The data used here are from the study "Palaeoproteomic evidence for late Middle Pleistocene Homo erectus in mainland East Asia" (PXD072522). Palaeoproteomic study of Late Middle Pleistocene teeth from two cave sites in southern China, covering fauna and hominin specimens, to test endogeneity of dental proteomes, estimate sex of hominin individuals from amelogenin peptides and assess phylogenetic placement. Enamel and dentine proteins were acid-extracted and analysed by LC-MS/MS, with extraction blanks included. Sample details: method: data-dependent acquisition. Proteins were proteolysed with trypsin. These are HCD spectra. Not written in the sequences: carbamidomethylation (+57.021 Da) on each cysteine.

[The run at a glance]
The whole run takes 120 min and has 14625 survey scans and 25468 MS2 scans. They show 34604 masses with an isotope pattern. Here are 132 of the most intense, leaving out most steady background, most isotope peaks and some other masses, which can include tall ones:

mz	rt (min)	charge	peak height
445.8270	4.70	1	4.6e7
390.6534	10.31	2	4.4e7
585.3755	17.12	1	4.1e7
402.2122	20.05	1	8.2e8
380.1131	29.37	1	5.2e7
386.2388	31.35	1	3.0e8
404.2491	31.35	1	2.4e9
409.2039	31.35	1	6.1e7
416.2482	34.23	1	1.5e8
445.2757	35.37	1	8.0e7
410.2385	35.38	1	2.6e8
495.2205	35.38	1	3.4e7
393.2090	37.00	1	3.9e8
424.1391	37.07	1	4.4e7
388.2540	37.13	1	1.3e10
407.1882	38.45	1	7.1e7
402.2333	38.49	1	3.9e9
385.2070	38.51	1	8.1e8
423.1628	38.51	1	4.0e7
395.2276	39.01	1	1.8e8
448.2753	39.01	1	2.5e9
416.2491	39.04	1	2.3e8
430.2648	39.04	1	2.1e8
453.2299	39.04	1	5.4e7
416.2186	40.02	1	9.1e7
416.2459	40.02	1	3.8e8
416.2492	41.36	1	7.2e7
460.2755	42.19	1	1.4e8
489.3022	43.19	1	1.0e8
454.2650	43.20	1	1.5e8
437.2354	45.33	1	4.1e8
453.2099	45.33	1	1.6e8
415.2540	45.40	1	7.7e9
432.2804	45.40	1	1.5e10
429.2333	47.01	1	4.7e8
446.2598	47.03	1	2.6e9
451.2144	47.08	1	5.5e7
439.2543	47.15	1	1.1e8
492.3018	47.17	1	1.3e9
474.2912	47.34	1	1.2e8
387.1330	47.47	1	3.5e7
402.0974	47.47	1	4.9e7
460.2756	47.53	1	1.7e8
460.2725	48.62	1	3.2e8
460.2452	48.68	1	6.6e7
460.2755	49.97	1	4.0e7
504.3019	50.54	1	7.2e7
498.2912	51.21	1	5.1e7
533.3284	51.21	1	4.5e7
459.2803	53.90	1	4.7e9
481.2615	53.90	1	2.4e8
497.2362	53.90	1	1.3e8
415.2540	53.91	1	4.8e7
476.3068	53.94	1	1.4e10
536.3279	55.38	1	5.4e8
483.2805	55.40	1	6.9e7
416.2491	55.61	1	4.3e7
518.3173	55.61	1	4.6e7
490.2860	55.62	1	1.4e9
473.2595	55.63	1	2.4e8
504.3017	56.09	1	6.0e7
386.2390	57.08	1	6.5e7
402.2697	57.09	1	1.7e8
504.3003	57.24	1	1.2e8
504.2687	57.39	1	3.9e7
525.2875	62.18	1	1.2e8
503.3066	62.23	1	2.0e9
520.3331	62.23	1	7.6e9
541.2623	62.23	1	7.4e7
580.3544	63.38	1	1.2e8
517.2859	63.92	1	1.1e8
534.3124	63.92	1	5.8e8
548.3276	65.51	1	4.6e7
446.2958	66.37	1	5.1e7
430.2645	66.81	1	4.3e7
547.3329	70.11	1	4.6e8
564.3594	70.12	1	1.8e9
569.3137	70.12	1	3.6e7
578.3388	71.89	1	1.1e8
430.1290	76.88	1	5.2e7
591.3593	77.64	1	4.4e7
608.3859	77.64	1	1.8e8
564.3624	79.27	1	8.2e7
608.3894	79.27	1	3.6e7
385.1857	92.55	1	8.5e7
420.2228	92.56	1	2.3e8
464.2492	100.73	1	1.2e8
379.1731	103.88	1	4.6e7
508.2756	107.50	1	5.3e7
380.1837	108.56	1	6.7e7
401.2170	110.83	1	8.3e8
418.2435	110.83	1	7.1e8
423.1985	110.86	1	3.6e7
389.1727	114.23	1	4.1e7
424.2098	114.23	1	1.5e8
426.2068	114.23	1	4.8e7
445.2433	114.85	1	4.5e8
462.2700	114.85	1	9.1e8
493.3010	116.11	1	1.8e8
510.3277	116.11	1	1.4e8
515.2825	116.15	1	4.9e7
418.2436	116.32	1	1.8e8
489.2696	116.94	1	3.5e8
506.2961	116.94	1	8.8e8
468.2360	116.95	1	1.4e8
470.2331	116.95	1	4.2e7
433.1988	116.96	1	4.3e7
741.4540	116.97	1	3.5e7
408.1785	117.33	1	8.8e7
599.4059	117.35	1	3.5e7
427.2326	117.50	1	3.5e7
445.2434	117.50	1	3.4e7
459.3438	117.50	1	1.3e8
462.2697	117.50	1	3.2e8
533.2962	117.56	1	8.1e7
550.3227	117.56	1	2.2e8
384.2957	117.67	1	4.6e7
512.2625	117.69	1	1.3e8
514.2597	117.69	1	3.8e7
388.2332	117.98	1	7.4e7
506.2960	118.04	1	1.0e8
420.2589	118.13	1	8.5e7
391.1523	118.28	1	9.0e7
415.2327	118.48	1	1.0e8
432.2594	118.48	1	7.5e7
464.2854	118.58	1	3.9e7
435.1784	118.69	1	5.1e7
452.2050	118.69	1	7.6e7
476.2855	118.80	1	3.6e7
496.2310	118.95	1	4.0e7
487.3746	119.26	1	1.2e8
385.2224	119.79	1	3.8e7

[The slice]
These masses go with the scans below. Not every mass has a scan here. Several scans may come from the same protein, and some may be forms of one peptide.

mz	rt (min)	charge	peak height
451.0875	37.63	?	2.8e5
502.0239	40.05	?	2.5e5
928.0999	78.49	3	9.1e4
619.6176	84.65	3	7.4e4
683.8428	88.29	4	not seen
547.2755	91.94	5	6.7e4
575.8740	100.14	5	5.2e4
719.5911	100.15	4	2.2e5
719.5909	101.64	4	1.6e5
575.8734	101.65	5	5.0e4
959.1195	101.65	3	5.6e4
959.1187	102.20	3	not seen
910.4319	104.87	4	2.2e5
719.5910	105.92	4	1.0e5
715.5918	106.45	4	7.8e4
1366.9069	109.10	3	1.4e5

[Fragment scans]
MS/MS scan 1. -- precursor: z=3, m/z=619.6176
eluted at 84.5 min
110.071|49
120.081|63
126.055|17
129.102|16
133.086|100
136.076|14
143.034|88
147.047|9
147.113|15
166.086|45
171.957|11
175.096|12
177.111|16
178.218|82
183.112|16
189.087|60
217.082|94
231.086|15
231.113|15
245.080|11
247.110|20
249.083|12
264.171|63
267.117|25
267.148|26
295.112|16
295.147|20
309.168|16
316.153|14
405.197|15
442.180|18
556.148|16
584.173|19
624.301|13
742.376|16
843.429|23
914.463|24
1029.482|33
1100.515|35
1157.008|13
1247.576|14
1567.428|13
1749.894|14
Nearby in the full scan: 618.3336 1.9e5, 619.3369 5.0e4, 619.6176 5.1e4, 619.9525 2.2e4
Best candidate: SEVM[+15.9949]FFADATSHLEEK
Probability: 99%
Fragment assignments:
110.071|49 [immonium H]
120.081|63 [immonium F]
126.055|17 [none]
129.102|16 [y1-H2O]
133.086|100 [none]
136.076|14 [none]
143.034|88 [none]
147.047|9 [none]
147.113|15 [y1]
166.086|45 [none]
171.957|11 [none]
175.096|12 [none]
177.111|16 [none]
178.218|82 [none]
183.112|16 [none]
189.087|60 [a2]
217.082|94 [b2]
231.086|15 [none]
231.113|15 [none]
245.080|11 [none]
247.110|20 [none]
249.083|12 [none]
264.171|63 [none]
267.117|25 [none]
267.148|26 [none]
295.112|16 [none]
295.147|20 [none]
309.168|16 [none]
316.153|14 [b3]
405.197|15 [y3]
442.180|18 [int. M[+15.9949]FF]
556.148|16 [none]
584.173|19 [none]
624.301|13 [y11²⁺]
742.376|16 [y6]
843.429|23 [y7]
914.463|24 [y8]
1029.482|33 [y9]
1100.515|35 [y10]
1157.008|13 [none]
1247.576|14 [y11]
1567.428|13 [none]
1749.894|14 [none]

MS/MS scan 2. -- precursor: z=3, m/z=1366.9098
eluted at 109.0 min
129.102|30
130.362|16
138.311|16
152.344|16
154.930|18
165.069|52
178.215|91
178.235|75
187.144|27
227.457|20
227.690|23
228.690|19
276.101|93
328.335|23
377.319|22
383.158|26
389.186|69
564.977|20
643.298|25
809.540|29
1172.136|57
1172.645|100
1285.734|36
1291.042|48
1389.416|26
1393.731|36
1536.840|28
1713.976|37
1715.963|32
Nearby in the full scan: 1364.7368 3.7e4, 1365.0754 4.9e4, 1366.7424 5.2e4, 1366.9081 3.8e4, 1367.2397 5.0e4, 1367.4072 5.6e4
Best candidate: CAPFFYGGCGGNRNNFDTEEYCMAVCGSAMSQSLLK
Probability: 60%
Other candidates: other, 40%
Fragment assignments:
129.102|30 [y1-H2O]
130.362|16 [none]
138.311|16 [none]
152.344|16 [none]
154.930|18 [none]
165.069|52 [none]
178.215|91 [none]
178.235|75 [none]
187.144|27 [y3²⁺]
227.457|20 [none]
227.690|23 [none]
228.690|19 [none]
276.101|93 [none]
328.335|23 [none]
377.319|22 [none]
383.158|26 [none]
389.186|69 [none]
564.977|20 [none]
643.298|25 [none]
809.540|29 [none]
1172.136|57 [none]
1172.645|100 [none]
1285.734|36 [none]
1291.042|48 [none]
1389.416|26 [none]
1393.731|36 [none]
1536.840|28 [none]
1713.976|37 [none]
1715.963|32 [none]

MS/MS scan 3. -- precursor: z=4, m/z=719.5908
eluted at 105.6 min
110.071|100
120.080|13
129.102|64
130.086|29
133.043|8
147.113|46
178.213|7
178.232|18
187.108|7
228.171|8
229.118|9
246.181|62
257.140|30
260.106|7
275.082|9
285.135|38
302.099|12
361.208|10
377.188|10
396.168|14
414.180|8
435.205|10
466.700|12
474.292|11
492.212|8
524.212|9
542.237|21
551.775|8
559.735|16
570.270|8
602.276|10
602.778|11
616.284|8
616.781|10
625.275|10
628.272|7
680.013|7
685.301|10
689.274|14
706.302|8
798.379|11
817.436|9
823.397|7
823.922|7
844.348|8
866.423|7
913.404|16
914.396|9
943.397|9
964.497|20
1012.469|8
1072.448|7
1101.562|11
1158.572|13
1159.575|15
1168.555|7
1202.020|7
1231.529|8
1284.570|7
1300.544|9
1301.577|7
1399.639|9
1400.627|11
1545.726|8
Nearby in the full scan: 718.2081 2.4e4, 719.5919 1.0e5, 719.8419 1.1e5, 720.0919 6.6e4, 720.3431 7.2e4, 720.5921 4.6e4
Best candidate: HFEQM[+15.9949]KDDAIVCNIGHFDVEIDVK
Probability: 99%
Fragment assignments:
110.071|100 [immonium H]
120.080|13 [immonium F]
129.102|64 [y1-H2O]
130.086|29 [y1-NH3]
133.043|8 [immonium C(cam)]
147.113|46 [y1]
178.213|7 [none]
178.232|18 [none]
187.108|7 [none]
228.171|8 [y2-H2O]
229.118|9 [int. VE]
246.181|62 [y2]
257.140|30 [a2]
260.106|7 [int. VC]
275.082|9 [int. CN]
285.135|38 [b2]
302.099|12 [int. DDA]
361.208|10 [y3]
377.188|10 [none]
396.168|14 [b3-H2O]
414.180|8 [b3]
435.205|10 [none]
466.700|12 [b7²⁺]
474.292|11 [y4]
492.212|8 [none]
524.212|9 [b8²⁺]
542.237|21 [b4]
551.775|8 [none]
559.735|16 [b9²⁺]
570.270|8 [none]
602.276|10 [none]
602.778|11 [none]
616.284|8 [b10²⁺]
616.781|10 [b10²⁺ isotope]
625.275|10 [b5-CH4SO]
628.272|7 [none]
680.013|7 [none]
685.301|10 [none]
689.274|14 [b5]
706.302|8 [none]
798.379|11 [none]
817.436|9 [y7]
823.397|7 [none]
823.922|7 [none]
844.348|8 [none]
866.423|7 [none]
913.404|16 [none]
914.396|9 [b7-H2O]
943.397|9 [none]
964.497|20 [y8]
1012.469|8 [none]
1072.448|7 [none]
1101.562|11 [y9]
1158.572|13 [y10]
1159.575|15 [y10 isotope]
1168.555|7 [none]
1202.020|7 [none]
1231.529|8 [b10]
1284.570|7 [none]
1300.544|9 [none]
1301.577|7 [none]
1399.639|9 [none]
1400.627|11 [none]
1545.726|8 [y13]

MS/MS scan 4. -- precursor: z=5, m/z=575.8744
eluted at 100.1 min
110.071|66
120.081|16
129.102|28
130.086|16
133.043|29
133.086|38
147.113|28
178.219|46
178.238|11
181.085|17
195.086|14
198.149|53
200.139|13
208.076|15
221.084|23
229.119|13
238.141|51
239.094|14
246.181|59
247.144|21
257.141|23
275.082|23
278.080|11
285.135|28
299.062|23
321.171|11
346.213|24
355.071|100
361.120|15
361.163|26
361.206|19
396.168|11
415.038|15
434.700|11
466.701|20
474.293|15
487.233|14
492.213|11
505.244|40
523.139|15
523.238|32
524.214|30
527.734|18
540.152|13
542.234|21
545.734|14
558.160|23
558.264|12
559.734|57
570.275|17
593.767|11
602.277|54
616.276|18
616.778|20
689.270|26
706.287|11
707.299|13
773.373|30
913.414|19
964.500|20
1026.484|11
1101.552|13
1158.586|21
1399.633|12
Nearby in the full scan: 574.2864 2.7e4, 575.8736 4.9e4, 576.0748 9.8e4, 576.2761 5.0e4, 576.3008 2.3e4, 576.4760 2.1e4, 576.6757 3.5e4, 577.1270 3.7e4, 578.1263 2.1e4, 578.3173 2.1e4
The same neutral mass as scan 3, at another charge, but 5 min earlier. The peaks in common include scan 3's b10²⁺, y1, y2, y3, y4, y8, y9 and y10.
Best candidate: HFEQM[+15.9949]KDDAIVCNIGHFDVEIDVK
Probability: 99%
Fragment assignments:
110.071|66 [immonium H]
120.081|16 [immonium F]
129.102|28 [y1-H2O]
130.086|16 [y1-NH3]
133.043|29 [immonium C(cam)]
133.086|38 [none]
147.113|28 [y1]
178.219|46 [none]
178.238|11 [none]
181.085|17 [none]
195.086|14 [none]
198.149|53 [none]
200.139|13 [none]
208.076|15 [none]
221.084|23 [none]
229.119|13 [none]
238.141|51 [none]
239.094|14 [none]
246.181|59 [y2]
247.144|21 [none]
257.141|23 [a2]
275.082|23 [none]
278.080|11 [none]
285.135|28 [b2]
299.062|23 [none]
321.171|11 [none]
346.213|24 [none]
355.071|100 [none]
361.120|15 [none]
361.163|26 [none]
361.206|19 [y3]
396.168|11 [b3-H2O]
415.038|15 [none]
434.700|11 [none]
466.701|20 [b7²⁺]
474.293|15 [y4]
487.233|14 [int. IVCN]
492.213|11 [none]
505.244|40 [none]
523.139|15 [none]
523.238|32 [none]
524.214|30 [b8²⁺]
527.734|18 [none]
540.152|13 [none]
542.234|21 [b4]
545.734|14 [none]
558.160|23 [none]
558.264|12 [none]
559.734|57 [b9²⁺]
570.275|17 [none]
593.767|11 [none]
602.277|54 [none]
616.276|18 [b10²⁺]
616.778|20 [b10²⁺ isotope]
689.270|26 [b5]
706.287|11 [none]
707.299|13 [none]
773.373|30 [y13²⁺]
913.414|19 [none]
964.500|20 [y8]
1026.484|11 [none]
1101.552|13 [y9]
1158.586|21 [y10]
1399.633|12 [none]

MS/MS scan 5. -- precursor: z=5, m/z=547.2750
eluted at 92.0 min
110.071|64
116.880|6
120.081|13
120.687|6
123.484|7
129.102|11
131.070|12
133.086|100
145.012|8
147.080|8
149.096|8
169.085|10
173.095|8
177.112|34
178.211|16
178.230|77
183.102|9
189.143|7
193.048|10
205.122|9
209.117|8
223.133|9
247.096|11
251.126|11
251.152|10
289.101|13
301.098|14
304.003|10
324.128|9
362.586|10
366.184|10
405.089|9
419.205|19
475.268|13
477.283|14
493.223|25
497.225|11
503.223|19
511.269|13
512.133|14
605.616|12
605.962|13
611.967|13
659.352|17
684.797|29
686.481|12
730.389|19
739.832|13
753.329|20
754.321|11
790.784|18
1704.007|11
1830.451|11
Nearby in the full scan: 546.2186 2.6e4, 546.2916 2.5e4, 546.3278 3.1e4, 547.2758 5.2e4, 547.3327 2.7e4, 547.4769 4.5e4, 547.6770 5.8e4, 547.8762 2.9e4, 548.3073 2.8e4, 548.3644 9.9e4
Best candidate: RFDHM[+15.9949]QQHSGQHLITAVADHLFK
Probability: 60%
Other candidates: other, 40%
Fragment assignments:
110.071|64 [immonium H]
116.880|6 [none]
120.081|13 [immonium F]
120.687|6 [none]
123.484|7 [none]
129.102|11 [y1-H2O]
131.070|12 [none]
133.086|100 [none]
145.012|8 [none]
147.080|8 [none]
149.096|8 [none]
169.085|10 [none]
173.095|8 [none]
177.112|34 [none]
178.211|16 [none]
178.230|77 [none]
183.102|9 [none]
189.143|7 [none]
193.048|10 [none]
205.122|9 [none]
209.117|8 [none]
223.133|9 [none]
247.096|11 [none]
251.126|11 [none]
251.152|10 [none]
289.101|13 [none]
301.098|14 [none]
304.003|10 [none]
324.128|9 [none]
362.586|10 [none]
366.184|10 [none]
405.089|9 [none]
419.205|19 [b3]
475.268|13 [none]
477.283|14 [none]
493.223|25 [none]
497.225|11 [none]
503.223|19 [none]
511.269|13 [none]
512.133|14 [none]
605.616|12 [none]
605.962|13 [none]
611.967|13 [none]
659.352|17 [y5]
684.797|29 [b11²⁺]
686.481|12 [none]
730.389|19 [y6]
739.832|13 [none]
753.329|20 [b12²⁺]
754.321|11 [none]
790.784|18 [none]
1704.007|11 [none]
1830.451|11 [none]

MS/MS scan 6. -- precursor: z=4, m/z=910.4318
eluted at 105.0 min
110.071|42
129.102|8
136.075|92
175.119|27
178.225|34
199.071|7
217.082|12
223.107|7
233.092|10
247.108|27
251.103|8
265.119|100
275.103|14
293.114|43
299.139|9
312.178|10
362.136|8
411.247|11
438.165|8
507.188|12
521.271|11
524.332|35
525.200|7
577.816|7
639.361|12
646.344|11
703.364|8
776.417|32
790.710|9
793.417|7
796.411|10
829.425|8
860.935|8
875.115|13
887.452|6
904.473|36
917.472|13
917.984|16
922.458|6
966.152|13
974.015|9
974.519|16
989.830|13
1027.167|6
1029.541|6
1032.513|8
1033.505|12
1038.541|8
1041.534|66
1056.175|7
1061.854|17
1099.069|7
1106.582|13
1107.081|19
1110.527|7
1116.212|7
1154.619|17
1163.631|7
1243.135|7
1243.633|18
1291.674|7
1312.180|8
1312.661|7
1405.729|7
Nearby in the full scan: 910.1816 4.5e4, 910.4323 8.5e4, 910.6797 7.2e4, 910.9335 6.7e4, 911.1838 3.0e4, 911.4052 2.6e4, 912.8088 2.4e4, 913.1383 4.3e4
Best candidate: EYYSEADASHCIHQILESVNHIHQHDIVHR selected as M+1
Probability: 90%
Fragment assignments:
110.071|42 [immonium H]
129.102|8 [none]
136.075|92 [immonium Y]
175.119|27 [y1]
178.225|34 [none]
199.071|7 [int. SE-H2O]
217.082|12 [int. SE]
223.107|7 [int. YS-CO]
233.092|10 [int. YS-H2O]
247.108|27 [none]
251.103|8 [int. YS]
265.119|100 [a2]
275.103|14 [b2-H2O]
293.114|43 [b2]
299.139|9 [none]
312.178|10 [y2]
362.136|8 [none]
411.247|11 [y3]
438.165|8 [b3-H2O]
507.188|12 [none]
521.271|11 [y8²⁺]
524.332|35 [y4]
525.200|7 [b4-H2O]
577.816|7 [y9²⁺]
639.361|12 [y5]
646.344|11 [y10²⁺]
703.364|8 [y11²⁺]
776.417|32 [y6]
790.710|9 [none]
793.417|7 [none]
796.411|10 [y13²⁺]
829.425|8 [none]
860.935|8 [y14²⁺]
875.115|13 [none]
887.452|6 [y7-NH3]
904.473|36 [y7]
917.472|13 [y15²⁺]
917.984|16 [none]
922.458|6 [none]
966.152|13 [none]
974.015|9 [y16²⁺]
974.519|16 [y16²⁺ isotope]
989.830|13 [none]
1027.167|6 [none]
1029.541|6 [y17-NH3²⁺]
1032.513|8 [y26³⁺]
1033.505|12 [none]
1038.541|8 [none]
1041.534|66 [y8]
1056.175|7 [none]
1061.854|17 [none]
1099.069|7 [none]
1106.582|13 [y18²⁺]
1107.081|19 [y18²⁺ isotope]
1110.527|7 [none]
1116.212|7 [none]
1154.619|17 [y9]
1163.631|7 [none]
1243.135|7 [y20²⁺]
1243.633|18 [y20²⁺ isotope]
1291.674|7 [y10]
1312.180|8 [none]
1312.661|7 [none]
1405.729|7 [y11]

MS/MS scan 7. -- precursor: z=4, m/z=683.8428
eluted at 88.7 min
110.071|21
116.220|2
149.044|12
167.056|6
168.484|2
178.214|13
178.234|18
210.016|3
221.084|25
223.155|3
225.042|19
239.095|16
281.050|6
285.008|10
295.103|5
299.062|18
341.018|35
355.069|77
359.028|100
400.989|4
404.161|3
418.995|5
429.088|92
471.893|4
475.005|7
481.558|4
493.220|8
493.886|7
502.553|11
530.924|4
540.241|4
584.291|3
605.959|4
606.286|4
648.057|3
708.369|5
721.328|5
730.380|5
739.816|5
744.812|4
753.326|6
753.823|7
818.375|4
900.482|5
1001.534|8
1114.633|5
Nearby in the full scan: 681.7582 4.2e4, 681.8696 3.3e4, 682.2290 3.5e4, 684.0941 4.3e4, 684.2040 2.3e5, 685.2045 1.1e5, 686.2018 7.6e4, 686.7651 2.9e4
Best candidate: RFDHM[+15.9949]QQHSGQHLITAVADHLFK
Probability: 60%
Other candidates: other, 40%
Fragment assignments:
110.071|21 [immonium H]
116.220|2 [none]
149.044|12 [none]
167.056|6 [none]
168.484|2 [none]
178.214|13 [none]
178.234|18 [none]
210.016|3 [none]
221.084|25 [none]
223.155|3 [none]
225.042|19 [none]
239.095|16 [none]
281.050|6 [none]
285.008|10 [none]
295.103|5 [none]
299.062|18 [none]
341.018|35 [none]
355.069|77 [none]
359.028|100 [none]
400.989|4 [none]
404.161|3 [none]
418.995|5 [none]
429.088|92 [none]
471.893|4 [none]
475.005|7 [none]
481.558|4 [none]
493.220|8 [none]
493.886|7 [none]
502.553|11 [b12³⁺]
530.924|4 [none]
540.241|4 [b13³⁺]
584.291|3 [none]
605.959|4 [none]
606.286|4 [none]
648.057|3 [none]
708.369|5 [none]
721.328|5 [none]
730.380|5 [y6]
739.816|5 [none]
744.812|4 [b12-NH3²⁺]
753.326|6 [b12²⁺]
753.823|7 [b12²⁺ isotope]
818.375|4 [none]
900.482|5 [y8]
1001.534|8 [y9]
1114.633|5 [y10]

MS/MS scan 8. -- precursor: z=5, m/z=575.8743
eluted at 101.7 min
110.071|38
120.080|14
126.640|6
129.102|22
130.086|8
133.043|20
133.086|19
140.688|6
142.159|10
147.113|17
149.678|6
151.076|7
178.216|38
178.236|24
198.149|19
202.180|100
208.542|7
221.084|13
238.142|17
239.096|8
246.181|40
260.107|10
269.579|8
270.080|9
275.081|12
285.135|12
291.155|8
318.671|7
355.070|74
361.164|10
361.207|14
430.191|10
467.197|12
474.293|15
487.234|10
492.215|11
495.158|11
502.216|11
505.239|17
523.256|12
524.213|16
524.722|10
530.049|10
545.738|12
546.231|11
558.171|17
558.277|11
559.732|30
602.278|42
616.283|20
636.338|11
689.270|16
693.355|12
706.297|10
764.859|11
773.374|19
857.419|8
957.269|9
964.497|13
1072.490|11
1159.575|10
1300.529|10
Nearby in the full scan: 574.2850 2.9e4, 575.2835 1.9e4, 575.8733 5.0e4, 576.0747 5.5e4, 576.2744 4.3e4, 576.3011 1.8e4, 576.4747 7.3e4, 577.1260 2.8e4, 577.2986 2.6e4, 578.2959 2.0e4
The same precursor as scan 4, but 2 min later. Shared peaks include that scan's b9²⁺, b10²⁺, y1, y2, y3, y4, y8 and y13²⁺.
Best candidate: HFEQM[+15.9949]KDDAIVCNIGHFDVEIDVK
Probability: 99%
Fragment assignments:
110.071|38 [immonium H]
120.080|14 [immonium F]
126.640|6 [none]
129.102|22 [y1-H2O]
130.086|8 [y1-NH3]
133.043|20 [immonium C(cam)]
133.086|19 [none]
140.688|6 [none]
142.159|10 [none]
147.113|17 [y1]
149.678|6 [none]
151.076|7 [none]
178.216|38 [none]
178.236|24 [none]
198.149|19 [none]
202.180|100 [none]
208.542|7 [none]
221.084|13 [none]
238.142|17 [none]
239.096|8 [none]
246.181|40 [y2]
260.107|10 [none]
269.579|8 [none]
270.080|9 [none]
275.081|12 [none]
285.135|12 [b2]
291.155|8 [none]
318.671|7 [none]
355.070|74 [none]
361.164|10 [none]
361.207|14 [y3]
430.191|10 [int. KDDA]
467.197|12 [none]
474.293|15 [y4]
487.234|10 [int. IVCN]
492.215|11 [none]
495.158|11 [none]
502.216|11 [none]
505.239|17 [none]
523.256|12 [none]
524.213|16 [b8²⁺]
524.722|10 [none]
530.049|10 [none]
545.738|12 [none]
546.231|11 [none]
558.171|17 [none]
558.277|11 [none]
559.732|30 [b9²⁺]
602.278|42 [none]
616.283|20 [b10²⁺]
636.338|11 [y11²⁺]
689.270|16 [b5]
693.355|12 [y12²⁺]
706.297|10 [none]
764.859|11 [y13-NH3²⁺]
773.374|19 [y13²⁺]
857.419|8 [none]
957.269|9 [none]
964.497|13 [y8]
1072.490|11 [none]
1159.575|10 [none]
1300.529|10 [none]

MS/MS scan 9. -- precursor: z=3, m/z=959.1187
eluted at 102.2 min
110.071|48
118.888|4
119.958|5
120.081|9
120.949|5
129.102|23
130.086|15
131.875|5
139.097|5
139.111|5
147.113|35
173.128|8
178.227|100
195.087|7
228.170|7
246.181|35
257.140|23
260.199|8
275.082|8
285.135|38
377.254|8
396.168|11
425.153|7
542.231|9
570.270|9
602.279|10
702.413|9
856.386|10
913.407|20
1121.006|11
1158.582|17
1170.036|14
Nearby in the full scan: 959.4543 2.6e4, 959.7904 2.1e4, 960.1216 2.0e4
Same neutral mass as scan 3, at another charge, but 3 min earlier. Recurring here: scan 3's b2, b4, y1, y2 and y10.
Best candidate: HFEQM[+15.9949]KDDAIVCNIGHFDVEIDVK
Probability: 90%
Fragment assignments:
110.071|48 [immonium H]
118.888|4 [none]
119.958|5 [none]
120.081|9 [immonium F]
120.949|5 [none]
129.102|23 [y1-H2O]
130.086|15 [y1-NH3]
131.875|5 [none]
139.097|5 [none]
139.111|5 [none]
147.113|35 [y1]
173.128|8 [none]
178.227|100 [none]
195.087|7 [int. GH]
228.170|7 [y2-H2O]
246.181|35 [y2]
257.140|23 [a2]
260.199|8 [none]
275.082|8 [int. CN]
285.135|38 [b2]
377.254|8 [none]
396.168|11 [b3-H2O]
425.153|7 [none]
542.231|9 [b4]
570.270|9 [none]
602.279|10 [none]
702.413|9 [y6]
856.386|10 [none]
913.407|20 [none]
1121.006|11 [none]
1158.582|17 [y10]
1170.036|14 [none]

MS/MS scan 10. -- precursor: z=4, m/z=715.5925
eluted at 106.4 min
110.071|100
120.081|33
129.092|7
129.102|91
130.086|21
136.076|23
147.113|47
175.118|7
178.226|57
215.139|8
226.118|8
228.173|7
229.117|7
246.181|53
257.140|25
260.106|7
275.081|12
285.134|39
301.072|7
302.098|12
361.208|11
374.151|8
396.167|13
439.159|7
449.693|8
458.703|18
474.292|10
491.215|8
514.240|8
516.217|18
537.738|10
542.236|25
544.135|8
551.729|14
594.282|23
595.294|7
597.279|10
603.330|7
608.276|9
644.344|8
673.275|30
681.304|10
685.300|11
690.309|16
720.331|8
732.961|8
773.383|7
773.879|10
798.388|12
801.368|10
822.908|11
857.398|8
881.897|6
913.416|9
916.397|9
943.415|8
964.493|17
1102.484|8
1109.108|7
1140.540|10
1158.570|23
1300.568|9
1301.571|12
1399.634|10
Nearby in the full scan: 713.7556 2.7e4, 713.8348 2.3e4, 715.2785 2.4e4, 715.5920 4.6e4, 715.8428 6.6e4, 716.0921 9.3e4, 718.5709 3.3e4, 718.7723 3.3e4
Against scan 3, the neutral mass is about 15.99 Da lighter. Shared peaks include that scan's b2, b4, y1, y2, y3, y4, y8 and y10. Moved by the same mass, divided by the ion's charge: that scan's b5 to 673.275, b7²⁺ to 458.703, b8²⁺ to 516.217, b9²⁺ to 551.729, b10²⁺ to 608.276.
Best candidate: HFEQMKDDAIVCNIGHFDVEIDVK
Probability: 99%
Fragment assignments:
110.071|100 [immonium H]
120.081|33 [immonium F]
129.092|7 [none]
129.102|91 [y1-H2O]
130.086|21 [y1-NH3]
136.076|23 [none]
147.113|47 [y1]
175.118|7 [none]
178.226|57 [none]
215.139|8 [none]
226.118|8 [none]
228.173|7 [none]
229.117|7 [int. VE]
246.181|53 [y2]
257.140|25 [a2]
260.106|7 [int. QM]
275.081|12 [int. CN]
285.134|39 [b2]
301.072|7 [none]
302.098|12 [int. DDA]
361.208|11 [y3]
374.151|8 [int. VCN]
396.167|13 [b3-H2O]
439.159|7 [none]
449.693|8 [b7-H2O²⁺]
458.703|18 [b7²⁺]
474.292|10 [y4]
491.215|8 [int. FDVE]
514.240|8 [a4]
516.217|18 [b8²⁺]
537.738|10 [none]
542.236|25 [b4]
544.135|8 [none]
551.729|14 [b9²⁺]
594.282|23 [none]
595.294|7 [none]
597.279|10 [none]
603.330|7 [y5]
608.276|9 [b10²⁺]
644.344|8 [none]
673.275|30 [b5]
681.304|10 [none]
685.300|11 [none]
690.309|16 [none]
720.331|8 [none]
732.961|8 [none]
773.383|7 [none]
773.879|10 [none]
798.388|12 [none]
801.368|10 [b6]
822.908|11 [y14²⁺]
857.398|8 [none]
881.897|6 [none]
913.416|9 [none]
916.397|9 [b7]
943.415|8 [none]
964.493|17 [y8]
1102.484|8 [none]
1109.108|7 [none]
1140.540|10 [none]
1158.570|23 [y10]
1300.568|9 [none]
1301.571|12 [none]
1399.634|10 [none]

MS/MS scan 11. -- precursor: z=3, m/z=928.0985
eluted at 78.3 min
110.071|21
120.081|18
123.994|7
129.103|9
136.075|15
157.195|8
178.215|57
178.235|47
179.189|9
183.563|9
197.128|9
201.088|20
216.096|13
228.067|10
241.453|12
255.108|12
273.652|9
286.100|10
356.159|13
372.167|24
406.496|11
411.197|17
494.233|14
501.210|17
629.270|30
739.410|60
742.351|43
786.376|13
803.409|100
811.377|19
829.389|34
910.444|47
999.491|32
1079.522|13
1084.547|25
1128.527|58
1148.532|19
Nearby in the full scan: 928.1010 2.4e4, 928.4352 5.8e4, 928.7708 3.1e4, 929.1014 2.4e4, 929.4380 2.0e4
Best candidate: AYHEQLSVAEITNACFEPSNQM[+15.9949]VK
Probability: 90%
Fragment assignments:
110.071|21 [immonium H]
120.081|18 [immonium F]
123.994|7 [none]
129.103|9 [y1-H2O]
136.075|15 [immonium Y]
157.195|8 [none]
178.215|57 [none]
178.235|47 [none]
179.189|9 [none]
183.563|9 [none]
197.128|9 [none]
201.088|20 [int. AE]
216.096|13 [none]
228.067|10 [none]
241.453|12 [none]
255.108|12 [none]
273.652|9 [none]
286.100|10 [none]
356.159|13 [none]
372.167|24 [b3]
406.496|11 [none]
411.197|17 [none]
494.233|14 [none]
501.210|17 [b4]
629.270|30 [b5]
739.410|60 [none]
742.351|43 [b6]
786.376|13 [none]
803.409|100 [none]
811.377|19 [b7-H2O]
829.389|34 [b7]
910.444|47 [b8-H2O]
999.491|32 [b9]
1079.522|13 [none]
1084.547|25 [none]
1128.527|58 [b10]
1148.532|19 [none]

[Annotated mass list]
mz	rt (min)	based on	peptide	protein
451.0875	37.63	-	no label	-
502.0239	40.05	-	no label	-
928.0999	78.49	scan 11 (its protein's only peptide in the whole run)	AYHEQLSVAEITNACFEPSNQM[+15.9949]VK	Tubulin alpha chain (G1M0C1) (rests on one peptide)
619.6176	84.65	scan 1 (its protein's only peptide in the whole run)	SEVM[+15.9949]FFADATSHLEEK	WDR3 (rests on one peptide)
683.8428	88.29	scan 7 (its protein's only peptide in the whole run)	RFDHM[+15.9949]QQHSGQHLITAVADHLFK (uncertain)	AARSD1, if the peptide is right (rests on one peptide)
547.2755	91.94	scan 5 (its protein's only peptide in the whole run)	RFDHM[+15.9949]QQHSGQHLITAVADHLFK (uncertain)	AARSD1, if the peptide is right (rests on one peptide)
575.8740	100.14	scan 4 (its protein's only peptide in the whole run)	HFEQM[+15.9949]KDDAIVCNIGHFDVEIDVK	AHCY (rests on one peptide)
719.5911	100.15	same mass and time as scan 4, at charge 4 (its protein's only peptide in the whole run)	HFEQM[+15.9949]KDDAIVCNIGHFDVEIDVK	AHCY (rests on one peptide)
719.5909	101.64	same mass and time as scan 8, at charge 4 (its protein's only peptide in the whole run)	HFEQM[+15.9949]KDDAIVCNIGHFDVEIDVK	AHCY (rests on one peptide)
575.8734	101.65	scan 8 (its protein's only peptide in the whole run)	HFEQM[+15.9949]KDDAIVCNIGHFDVEIDVK	AHCY (rests on one peptide)
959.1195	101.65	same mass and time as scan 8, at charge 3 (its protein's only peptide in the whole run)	HFEQM[+15.9949]KDDAIVCNIGHFDVEIDVK	AHCY (rests on one peptide)
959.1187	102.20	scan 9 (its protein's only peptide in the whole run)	HFEQM[+15.9949]KDDAIVCNIGHFDVEIDVK	AHCY (rests on one peptide)
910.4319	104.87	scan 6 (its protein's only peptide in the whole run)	EYYSEADASHCIHQILESVNHIHQHDIVHR selected as M+1	CAMK2G (rests on one peptide)
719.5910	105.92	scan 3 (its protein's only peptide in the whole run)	HFEQM[+15.9949]KDDAIVCNIGHFDVEIDVK	AHCY (rests on one peptide)
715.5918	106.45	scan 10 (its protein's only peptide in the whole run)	HFEQMKDDAIVCNIGHFDVEIDVK	AHCY (rests on one peptide)
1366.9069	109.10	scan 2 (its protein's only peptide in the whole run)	CAPFFYGGCGGNRNNFDTEEYCMAVCGSAMSQSLLK (uncertain)	APP, if the peptide is right (rests on one peptide)